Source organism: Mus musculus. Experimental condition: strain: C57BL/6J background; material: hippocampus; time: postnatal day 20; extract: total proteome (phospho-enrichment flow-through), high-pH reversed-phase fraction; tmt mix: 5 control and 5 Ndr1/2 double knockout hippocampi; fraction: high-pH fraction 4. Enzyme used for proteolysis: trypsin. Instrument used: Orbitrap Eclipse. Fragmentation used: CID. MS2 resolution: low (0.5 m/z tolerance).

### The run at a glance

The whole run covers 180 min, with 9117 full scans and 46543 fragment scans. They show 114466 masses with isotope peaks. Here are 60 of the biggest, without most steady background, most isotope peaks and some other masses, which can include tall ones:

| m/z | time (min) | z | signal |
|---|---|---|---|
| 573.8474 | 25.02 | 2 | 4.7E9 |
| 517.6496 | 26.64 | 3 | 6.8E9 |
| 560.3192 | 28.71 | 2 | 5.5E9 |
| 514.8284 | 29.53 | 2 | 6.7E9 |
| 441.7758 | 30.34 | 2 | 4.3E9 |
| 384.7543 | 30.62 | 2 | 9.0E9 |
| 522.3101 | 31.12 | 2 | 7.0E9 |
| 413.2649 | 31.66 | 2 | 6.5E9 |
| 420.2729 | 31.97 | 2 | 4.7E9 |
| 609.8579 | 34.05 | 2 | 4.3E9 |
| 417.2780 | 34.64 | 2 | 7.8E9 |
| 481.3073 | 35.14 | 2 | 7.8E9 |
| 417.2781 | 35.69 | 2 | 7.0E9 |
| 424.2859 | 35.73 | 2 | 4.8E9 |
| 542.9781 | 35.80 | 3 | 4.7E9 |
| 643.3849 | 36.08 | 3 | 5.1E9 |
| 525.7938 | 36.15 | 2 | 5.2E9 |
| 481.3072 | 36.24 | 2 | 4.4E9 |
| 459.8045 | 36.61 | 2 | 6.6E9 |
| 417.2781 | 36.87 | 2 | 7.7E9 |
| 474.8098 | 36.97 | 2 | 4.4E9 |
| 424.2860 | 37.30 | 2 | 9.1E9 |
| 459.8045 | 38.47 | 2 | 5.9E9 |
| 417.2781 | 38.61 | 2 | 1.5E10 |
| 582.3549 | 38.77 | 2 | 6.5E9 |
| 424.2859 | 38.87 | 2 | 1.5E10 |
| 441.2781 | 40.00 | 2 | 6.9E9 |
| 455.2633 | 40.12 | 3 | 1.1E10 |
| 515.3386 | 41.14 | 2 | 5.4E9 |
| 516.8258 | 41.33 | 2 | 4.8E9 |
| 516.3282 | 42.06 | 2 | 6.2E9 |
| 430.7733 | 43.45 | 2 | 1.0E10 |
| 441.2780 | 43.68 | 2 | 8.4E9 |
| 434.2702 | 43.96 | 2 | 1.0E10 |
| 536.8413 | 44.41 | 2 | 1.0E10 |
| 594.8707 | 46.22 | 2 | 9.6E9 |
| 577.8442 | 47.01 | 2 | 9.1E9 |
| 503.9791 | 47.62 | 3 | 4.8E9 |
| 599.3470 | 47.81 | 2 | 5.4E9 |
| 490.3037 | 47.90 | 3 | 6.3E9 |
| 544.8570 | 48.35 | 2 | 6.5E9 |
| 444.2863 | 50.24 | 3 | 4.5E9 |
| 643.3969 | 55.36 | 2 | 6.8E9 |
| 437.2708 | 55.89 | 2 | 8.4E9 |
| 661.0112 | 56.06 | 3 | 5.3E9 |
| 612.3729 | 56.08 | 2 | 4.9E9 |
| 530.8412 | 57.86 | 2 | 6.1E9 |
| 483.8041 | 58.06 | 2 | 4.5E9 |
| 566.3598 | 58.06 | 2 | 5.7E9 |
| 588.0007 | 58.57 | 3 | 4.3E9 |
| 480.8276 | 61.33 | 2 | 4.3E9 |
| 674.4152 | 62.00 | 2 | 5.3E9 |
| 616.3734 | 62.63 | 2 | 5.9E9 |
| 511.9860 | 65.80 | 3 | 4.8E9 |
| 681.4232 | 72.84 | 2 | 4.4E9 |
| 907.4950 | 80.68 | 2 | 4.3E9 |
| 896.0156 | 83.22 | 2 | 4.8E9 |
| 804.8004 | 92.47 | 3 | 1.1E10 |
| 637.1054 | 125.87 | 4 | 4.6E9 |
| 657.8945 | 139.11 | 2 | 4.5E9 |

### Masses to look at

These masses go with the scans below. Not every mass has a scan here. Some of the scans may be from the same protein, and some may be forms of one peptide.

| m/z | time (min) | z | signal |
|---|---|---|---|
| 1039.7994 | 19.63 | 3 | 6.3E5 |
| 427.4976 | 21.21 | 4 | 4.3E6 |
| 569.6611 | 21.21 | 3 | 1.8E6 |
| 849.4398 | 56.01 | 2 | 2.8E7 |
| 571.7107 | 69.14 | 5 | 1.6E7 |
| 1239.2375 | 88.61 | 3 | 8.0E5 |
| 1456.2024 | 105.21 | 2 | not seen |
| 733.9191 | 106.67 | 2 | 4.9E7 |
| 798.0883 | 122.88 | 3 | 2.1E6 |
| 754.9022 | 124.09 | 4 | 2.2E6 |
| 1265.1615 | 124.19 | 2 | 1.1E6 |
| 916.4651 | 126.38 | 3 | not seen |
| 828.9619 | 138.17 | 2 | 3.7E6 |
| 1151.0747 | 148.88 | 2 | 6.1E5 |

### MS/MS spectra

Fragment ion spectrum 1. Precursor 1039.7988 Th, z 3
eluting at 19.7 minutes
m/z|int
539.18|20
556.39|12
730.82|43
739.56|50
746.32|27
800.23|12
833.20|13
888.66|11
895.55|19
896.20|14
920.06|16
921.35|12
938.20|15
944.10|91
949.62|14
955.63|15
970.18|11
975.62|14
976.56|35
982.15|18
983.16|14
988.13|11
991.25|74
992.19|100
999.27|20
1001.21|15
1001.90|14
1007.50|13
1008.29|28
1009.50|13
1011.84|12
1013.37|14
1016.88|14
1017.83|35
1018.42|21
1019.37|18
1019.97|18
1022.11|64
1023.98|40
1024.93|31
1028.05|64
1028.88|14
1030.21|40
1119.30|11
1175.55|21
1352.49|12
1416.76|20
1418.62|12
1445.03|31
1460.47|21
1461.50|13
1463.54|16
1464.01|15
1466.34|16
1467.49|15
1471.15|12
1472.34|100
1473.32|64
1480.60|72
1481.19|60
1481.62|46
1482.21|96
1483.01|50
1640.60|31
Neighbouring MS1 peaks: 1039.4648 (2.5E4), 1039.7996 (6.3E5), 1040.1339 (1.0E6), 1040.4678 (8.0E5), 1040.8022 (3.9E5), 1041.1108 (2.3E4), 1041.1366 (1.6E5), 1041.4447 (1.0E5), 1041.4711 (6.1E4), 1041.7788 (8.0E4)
Proposed peptide: (+229.16)-GGGGNSSSSGSGSGSGSGSPSTGSSGSSSSPGARR
How sure: probable, 90%
Protein: Aspartyl/asparaginyl beta-hydroxylase (Asph, Q8BSY0)
Matched peaks: 539.18 is y5-NH3; 556.39 is y5; 746.32 is b7; 833.20 is b8; 955.63 is y22^2; 992.19 is b23^2; 999.27 is y23^2; 1175.55 is y13-NH3; 1352.49 is b15; 1472.34 is b34^2; 1640.60 is b19

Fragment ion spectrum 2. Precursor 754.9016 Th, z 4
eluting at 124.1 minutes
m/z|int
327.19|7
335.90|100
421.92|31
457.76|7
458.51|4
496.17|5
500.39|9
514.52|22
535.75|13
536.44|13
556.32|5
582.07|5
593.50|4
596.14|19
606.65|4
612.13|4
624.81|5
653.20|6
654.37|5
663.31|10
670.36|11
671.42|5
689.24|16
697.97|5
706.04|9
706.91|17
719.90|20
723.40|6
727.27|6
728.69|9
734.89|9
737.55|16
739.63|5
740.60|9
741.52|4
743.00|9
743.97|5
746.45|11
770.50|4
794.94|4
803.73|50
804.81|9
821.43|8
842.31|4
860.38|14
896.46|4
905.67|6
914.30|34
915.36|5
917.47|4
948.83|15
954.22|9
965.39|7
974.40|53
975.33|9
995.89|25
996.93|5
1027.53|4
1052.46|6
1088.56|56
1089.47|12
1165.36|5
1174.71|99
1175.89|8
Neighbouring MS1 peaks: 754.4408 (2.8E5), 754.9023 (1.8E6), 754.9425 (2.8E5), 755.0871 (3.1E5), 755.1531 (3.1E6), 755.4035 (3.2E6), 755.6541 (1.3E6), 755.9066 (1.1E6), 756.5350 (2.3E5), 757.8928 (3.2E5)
Proposed peptide: (+229.16)-RTLGLGSLYGENDLLDLDGDPLRER
How sure: secure, 99%
Protein: Rho guanine nucleotide exchange factor 11 (Arhgef11, Q68FM7)
Matched peaks: 335.90 is y5^2; 421.92 is y7^2; 457.76 is b7^2; 514.52 is b8^2; 535.75 is y9^2; 556.32 is y4-NH3; 593.50 is y10^2; 596.14 is b9^2; 670.36 is y5; 671.42 is y5+i; 689.24 is b11^2; 770.50 is b5; 803.73 is b13^2; 842.31 is y7; 860.38 is b14^2; 896.46 is b7-H2O; 914.30 is y16^2; 974.40 is b16^2; 995.89 is y17^2; 1027.53 is b8; 1088.56 is b18^2

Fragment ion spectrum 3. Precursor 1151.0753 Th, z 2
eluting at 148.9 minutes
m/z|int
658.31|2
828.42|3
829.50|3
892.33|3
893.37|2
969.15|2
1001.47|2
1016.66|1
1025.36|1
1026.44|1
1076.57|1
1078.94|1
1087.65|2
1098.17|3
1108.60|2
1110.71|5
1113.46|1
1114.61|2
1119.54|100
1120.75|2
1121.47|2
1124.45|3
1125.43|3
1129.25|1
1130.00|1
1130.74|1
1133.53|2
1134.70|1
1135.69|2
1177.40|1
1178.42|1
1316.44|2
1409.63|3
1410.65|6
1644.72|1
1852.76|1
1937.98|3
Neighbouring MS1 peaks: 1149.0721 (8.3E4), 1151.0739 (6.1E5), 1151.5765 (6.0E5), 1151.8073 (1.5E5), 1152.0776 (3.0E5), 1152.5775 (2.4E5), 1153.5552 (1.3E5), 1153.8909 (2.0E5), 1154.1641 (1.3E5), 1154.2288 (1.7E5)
Proposed peptide: (+229.16)-APMEFGYVGIDSILEQM(+15.99)R
How sure: probable, 90%
Protein: Septin-9 (Septin9, Q80UG5)
Matched peaks: 892.33 is y7; 893.37 is y7+i; 1124.45 is b8; 1409.63 is b11

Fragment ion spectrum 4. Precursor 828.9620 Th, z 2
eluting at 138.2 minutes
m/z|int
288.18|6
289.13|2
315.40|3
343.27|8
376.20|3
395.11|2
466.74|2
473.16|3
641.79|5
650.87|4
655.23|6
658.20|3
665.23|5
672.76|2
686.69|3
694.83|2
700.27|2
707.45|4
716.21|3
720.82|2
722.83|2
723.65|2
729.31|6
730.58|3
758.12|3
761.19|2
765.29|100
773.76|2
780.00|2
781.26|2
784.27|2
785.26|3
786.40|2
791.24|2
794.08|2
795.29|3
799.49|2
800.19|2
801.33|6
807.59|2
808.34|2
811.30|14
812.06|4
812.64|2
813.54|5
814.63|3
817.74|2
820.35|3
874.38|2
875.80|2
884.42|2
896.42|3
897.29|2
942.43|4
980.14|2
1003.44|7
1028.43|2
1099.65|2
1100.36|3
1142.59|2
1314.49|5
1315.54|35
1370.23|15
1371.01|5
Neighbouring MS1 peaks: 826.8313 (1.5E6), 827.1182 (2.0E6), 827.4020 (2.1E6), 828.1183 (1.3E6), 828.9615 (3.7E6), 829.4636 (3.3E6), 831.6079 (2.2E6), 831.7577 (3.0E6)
Proposed peptide: (+229.16)-IPEMLQAEIDLR
How sure: favoured, 65%
Could also be: something unlisted, outside chance, 35%
Protein: Rho guanine nucleotide exchange factor 11 (Arhgef11, Q68FM7), if the peptide is right
Matched peaks: 288.18 is y2; 315.40 is a1; 343.27 is b1; 813.54 is b5; 814.63 is b5+i

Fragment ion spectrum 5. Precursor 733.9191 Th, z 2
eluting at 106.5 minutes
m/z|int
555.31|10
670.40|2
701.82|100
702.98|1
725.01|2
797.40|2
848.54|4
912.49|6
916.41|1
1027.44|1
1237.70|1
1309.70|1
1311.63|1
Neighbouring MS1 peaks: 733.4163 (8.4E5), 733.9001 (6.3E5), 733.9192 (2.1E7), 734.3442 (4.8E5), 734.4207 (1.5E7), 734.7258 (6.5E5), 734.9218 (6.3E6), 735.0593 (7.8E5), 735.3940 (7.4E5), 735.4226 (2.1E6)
Proposed peptide: no reliable match

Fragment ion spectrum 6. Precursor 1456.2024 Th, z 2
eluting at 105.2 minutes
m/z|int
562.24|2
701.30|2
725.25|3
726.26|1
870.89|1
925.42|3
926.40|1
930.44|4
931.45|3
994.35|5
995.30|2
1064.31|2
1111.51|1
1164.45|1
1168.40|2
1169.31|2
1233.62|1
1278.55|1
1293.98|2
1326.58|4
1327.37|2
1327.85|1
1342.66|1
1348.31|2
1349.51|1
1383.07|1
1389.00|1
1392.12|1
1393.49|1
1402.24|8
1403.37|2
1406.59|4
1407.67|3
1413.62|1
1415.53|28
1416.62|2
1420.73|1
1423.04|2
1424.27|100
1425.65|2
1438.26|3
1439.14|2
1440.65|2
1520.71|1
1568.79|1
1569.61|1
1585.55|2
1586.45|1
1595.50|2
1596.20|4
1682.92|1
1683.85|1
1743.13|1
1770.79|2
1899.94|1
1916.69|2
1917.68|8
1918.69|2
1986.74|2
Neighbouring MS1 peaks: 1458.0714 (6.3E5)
Proposed peptide: unassigned

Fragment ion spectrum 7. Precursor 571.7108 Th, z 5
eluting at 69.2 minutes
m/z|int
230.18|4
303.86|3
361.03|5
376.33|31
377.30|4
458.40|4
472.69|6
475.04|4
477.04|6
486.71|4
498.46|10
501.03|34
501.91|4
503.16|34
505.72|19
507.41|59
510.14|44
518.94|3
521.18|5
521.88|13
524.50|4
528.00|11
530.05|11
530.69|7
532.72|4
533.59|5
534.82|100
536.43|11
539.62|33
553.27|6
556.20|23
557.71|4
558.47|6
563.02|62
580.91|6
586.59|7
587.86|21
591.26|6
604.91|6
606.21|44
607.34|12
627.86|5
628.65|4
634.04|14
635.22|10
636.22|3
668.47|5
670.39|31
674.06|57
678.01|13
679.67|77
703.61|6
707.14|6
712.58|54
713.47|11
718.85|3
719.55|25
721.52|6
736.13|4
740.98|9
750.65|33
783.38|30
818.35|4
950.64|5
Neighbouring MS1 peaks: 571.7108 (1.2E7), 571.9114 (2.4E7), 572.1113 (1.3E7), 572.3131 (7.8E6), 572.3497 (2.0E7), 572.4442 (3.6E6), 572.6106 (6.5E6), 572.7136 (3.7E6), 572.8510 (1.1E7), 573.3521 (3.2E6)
Proposed peptide: (+229.16)-YQLSIHEREDSPQSHVLVMK(+229.16)
How sure: secure, 99%
Protein: Sodium/potassium-transporting ATPase subunit alpha-2 (Atp1a2, Q6PIE5)
Matched peaks: 376.33 is y1; 377.30 is y1+i; 501.03 is b10^3; 507.41 is y2; 521.88 is y7^2; 528.00 is y12-H2O^3 or y12-NH3^3; 530.05 is b11^3; 634.04 is b14^3; 678.01 is y10^2; 719.55 is y4; 721.52 is b4; 750.65 is b17^3 or b10^2; 950.64 is b14^2

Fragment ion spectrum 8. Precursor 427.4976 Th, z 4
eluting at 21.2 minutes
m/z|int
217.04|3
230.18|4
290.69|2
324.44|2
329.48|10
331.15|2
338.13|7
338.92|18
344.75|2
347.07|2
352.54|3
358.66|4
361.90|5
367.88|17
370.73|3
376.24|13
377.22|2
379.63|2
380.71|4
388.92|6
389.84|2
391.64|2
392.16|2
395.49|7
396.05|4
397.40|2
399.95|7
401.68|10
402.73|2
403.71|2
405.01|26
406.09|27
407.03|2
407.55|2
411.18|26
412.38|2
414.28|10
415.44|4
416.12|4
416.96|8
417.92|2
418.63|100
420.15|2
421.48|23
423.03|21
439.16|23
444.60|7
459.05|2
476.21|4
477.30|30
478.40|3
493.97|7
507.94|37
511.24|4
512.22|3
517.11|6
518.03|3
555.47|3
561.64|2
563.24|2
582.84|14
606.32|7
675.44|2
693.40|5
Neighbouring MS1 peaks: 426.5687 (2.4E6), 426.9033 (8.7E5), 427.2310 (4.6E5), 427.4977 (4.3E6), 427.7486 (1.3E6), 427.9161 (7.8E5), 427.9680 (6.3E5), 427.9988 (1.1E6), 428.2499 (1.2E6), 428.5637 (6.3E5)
Proposed peptide: (+229.16)-RGHPTVHSETK(+229.16)
How sure: secure, 99%
Protein: Disintegrin and metalloproteinase domain-containing protein 11 (Adam11, Q9R1V4)
Matched peaks: 367.88 is b8^3; 376.24 is y1; 377.22 is y1+i; 411.18 is b9^3; 423.03 is precursor-H2O^4; 439.16 is b6^2; 477.30 is y2; 478.40 is y2+i; 507.94 is b7^2; 606.32 is y3; 693.40 is y4

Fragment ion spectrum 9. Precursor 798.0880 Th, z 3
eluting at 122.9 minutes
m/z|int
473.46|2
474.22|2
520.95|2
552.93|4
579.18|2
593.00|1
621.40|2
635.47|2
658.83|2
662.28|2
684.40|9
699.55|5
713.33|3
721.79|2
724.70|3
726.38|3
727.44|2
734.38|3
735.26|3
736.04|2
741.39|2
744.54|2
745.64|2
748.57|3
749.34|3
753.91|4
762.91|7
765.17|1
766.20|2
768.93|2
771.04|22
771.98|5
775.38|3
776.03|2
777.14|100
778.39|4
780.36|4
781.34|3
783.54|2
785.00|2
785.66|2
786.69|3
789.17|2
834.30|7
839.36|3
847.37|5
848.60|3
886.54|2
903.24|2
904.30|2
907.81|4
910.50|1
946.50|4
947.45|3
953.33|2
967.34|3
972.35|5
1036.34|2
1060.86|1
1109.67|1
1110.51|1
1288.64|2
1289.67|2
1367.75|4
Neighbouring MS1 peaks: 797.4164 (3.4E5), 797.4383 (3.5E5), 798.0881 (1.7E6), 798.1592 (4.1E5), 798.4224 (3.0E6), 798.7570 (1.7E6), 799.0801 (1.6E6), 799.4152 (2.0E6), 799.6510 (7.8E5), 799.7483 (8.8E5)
Proposed peptide: (+229.16)-YVELIVINDHQLFEQM(+15.99)R
How sure: secure, 99%
Protein: Disintegrin and metalloproteinase domain-containing protein 11 (Adam11, Q9R1V4)
Matched peaks: 474.22 is b2-H2O; 621.40 is b3; 713.33 is b10^2; 726.38 is y5; 727.44 is y5+i; 734.38 is b4; 777.14 is b11^2; 839.36 is y6; 847.37 is b5; 886.54 is y14^2; 946.50 is b6; 947.45 is b6+i; 967.34 is y7; 1288.64 is b9; 1289.67 is b9+i

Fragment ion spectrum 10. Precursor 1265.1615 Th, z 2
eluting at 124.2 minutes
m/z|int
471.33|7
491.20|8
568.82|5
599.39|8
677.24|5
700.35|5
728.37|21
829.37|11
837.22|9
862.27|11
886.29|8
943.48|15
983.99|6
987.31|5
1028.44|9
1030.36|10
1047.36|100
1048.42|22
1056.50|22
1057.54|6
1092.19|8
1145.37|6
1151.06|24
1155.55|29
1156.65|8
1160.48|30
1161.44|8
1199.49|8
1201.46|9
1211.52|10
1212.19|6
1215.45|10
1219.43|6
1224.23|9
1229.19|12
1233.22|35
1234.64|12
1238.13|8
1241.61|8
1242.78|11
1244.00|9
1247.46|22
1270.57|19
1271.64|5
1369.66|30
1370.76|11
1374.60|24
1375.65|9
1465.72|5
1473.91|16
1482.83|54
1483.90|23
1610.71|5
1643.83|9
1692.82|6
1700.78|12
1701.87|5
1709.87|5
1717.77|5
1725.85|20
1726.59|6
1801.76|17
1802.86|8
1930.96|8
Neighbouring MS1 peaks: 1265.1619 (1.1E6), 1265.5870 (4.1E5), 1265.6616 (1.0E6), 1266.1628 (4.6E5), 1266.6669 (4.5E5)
Proposed peptide: (+229.16)-IQQETGGLVDVLPLC(+57.02)GETSQR
How sure: secure, 99%
Protein: Rho guanine nucleotide exchange factor 11 (Arhgef11, Q68FM7)
Matched peaks: 471.33 is b2; 491.20 is y4; 599.39 is b3; 677.24 is y6; 700.35 is a4; 728.37 is b4; 829.37 is b5; 837.22 is y7; 886.29 is b6; 943.48 is b7; 1028.44 is a8; 1030.36 is y9-NH3; 1047.36 is y9; 1048.42 is y9+i; 1056.50 is b8; 1057.54 is b8+i; 1155.55 is b9; 1156.65 is b9+i; 1160.48 is y10; 1161.44 is y10+i; 1241.61 is y11-H2O; 1270.57 is b10; 1271.64 is b10+i; 1369.66 is b11; 1370.76 is b11+i; 1374.60 is y12; 1375.65 is y12+i; 1465.72 is b12-NH3; 1482.83 is b12; 1483.90 is b12+i; 1643.83 is y15; 1692.82 is b14; 1700.78 is y16; 1701.87 is y16+i; 1801.76 is y17; 1802.86 is y17+i; 1930.96 is y18

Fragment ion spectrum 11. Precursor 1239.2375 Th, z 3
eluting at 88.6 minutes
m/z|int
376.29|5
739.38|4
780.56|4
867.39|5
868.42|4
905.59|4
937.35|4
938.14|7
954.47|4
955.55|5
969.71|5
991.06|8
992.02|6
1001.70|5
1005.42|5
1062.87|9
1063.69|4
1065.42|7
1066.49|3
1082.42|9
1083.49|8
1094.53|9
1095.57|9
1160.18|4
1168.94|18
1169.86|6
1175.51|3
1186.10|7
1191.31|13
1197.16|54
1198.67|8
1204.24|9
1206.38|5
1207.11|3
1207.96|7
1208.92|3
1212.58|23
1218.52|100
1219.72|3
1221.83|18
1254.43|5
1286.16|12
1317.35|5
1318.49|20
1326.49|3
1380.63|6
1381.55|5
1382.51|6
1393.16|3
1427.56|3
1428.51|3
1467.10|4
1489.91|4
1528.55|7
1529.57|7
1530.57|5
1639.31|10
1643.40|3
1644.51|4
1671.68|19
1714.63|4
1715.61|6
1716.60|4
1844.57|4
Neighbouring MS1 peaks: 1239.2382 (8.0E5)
Proposed peptide: (+229.16)-M(+15.99)TVAHM(+15.99)WFDNQIHEADTTEDQSGATFDK(+229.16)
How sure: secure, 99%
Protein: Sodium/potassium-transporting ATPase subunit alpha-2 (Atp1a2, Q6PIE5)
Matched peaks: 376.29 is y1; 739.38 is y4; 867.39 is y6; 954.47 is y7; 991.06 is y16^2; 1065.42 is y8-NH3; 1066.49 is y8-NH3+i; 1082.42 is y8; 1094.53 is b16^2; 1168.94 is y19^2; 1197.16 is y9; 1317.35 is b20^2; 1326.49 is y10; 1380.63 is b9; 1427.56 is y11; 1428.51 is y11+i; 1528.55 is y12; 1529.57 is y12+i; 1714.63 is y14

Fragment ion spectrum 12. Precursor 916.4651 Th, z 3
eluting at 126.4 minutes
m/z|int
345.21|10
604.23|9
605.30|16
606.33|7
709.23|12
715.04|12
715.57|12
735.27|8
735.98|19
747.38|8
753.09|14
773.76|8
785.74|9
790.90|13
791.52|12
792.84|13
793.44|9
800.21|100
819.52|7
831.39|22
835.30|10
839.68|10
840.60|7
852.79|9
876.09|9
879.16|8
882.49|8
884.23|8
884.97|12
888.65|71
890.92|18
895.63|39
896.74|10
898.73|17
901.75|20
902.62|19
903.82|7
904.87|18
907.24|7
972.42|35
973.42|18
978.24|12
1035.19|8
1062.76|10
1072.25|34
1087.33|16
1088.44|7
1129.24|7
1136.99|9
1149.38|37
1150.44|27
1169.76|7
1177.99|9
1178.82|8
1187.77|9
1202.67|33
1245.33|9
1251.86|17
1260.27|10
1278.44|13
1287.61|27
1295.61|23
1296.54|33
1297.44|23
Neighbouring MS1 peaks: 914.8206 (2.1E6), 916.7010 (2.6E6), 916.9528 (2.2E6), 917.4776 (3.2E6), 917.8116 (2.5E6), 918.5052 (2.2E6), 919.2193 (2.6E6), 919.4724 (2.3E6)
Proposed peptide: (+229.16)-DMTSEQLDEILRDHTEIVFAR
How sure: secure, 99%
Protein: Sodium/potassium-transporting ATPase subunit alpha-2 (Atp1a2, Q6PIE5)
Matched peaks: 345.21 is b1; 605.30 is y5; 606.33 is y5+i; 715.04 is b16^3; 735.27 is y12^2; 785.74 is b18^3; 793.44 is b5; 800.21 is y13^2; 835.30 is y7; 888.65 is b13^2; 972.42 is y8; 973.42 is y8+i; 978.24 is y16^2; 1072.25 is b16^2; 1087.33 is y9; 1088.44 is y9+i; 1136.99 is y19^2; 1149.38 is b8; 1150.44 is b8+i; 1177.99 is b18^2; 1251.86 is b19^2; 1278.44 is b9

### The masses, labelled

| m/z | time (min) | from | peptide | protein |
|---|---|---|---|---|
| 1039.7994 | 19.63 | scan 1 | (+229.16)-GGGGNSSSSGSGSGSGSGSPSTGSSGSSSSPGARR | Asph |
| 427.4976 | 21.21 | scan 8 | (+229.16)-RGHPTVHSETK(+229.16) | Adam11 |
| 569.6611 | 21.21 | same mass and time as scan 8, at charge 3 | (+229.16)-RGHPTVHSETK(+229.16) | Adam11 |
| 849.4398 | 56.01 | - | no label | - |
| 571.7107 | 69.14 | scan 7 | (+229.16)-YQLSIHEREDSPQSHVLVMK(+229.16) | Atp1a2 |
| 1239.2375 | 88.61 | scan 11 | (+229.16)-M(+15.99)TVAHM(+15.99)WFDNQIHEADTTEDQSGATFDK(+229.16) | Atp1a2 |
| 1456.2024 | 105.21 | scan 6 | no label | - |
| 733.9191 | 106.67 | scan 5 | no label | - |
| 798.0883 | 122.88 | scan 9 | (+229.16)-YVELIVINDHQLFEQM(+15.99)R | Adam11 |
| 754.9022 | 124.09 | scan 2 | (+229.16)-RTLGLGSLYGENDLLDLDGDPLRER | Arhgef11 |
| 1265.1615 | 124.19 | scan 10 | (+229.16)-IQQETGGLVDVLPLC(+57.02)GETSQR | Arhgef11 |
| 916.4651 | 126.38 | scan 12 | (+229.16)-DMTSEQLDEILRDHTEIVFAR | Atp1a2 |
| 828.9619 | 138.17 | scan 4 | (+229.16)-IPEMLQAEIDLR (uncertain) | Arhgef11, if the peptide is right |
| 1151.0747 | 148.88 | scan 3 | (+229.16)-APMEFGYVGIDSILEQM(+15.99)R | Septin9 |

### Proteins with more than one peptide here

- Scans 2 and 10: 2 peptides of Rho guanine nucleotide exchange factor 11 (Arhgef11, Q68FM7). These scans cover residues 226-246 and 463-487 of its 1552 residues. Scan 4 may belong here too.
- Scans 7, 11 and 12: 3 peptides of Sodium/potassium-transporting ATPase subunit alpha-2 (Atp1a2, Q6PIE5). These scans cover residues 384-411, 486-505 and 669-689 of its 1020 residues.
- Scans 8 and 9: 2 peptides of Disintegrin and metalloproteinase domain-containing protein 11 (Adam11, Q9R1V4). These scans cover residues 233-260 of its 773 residues.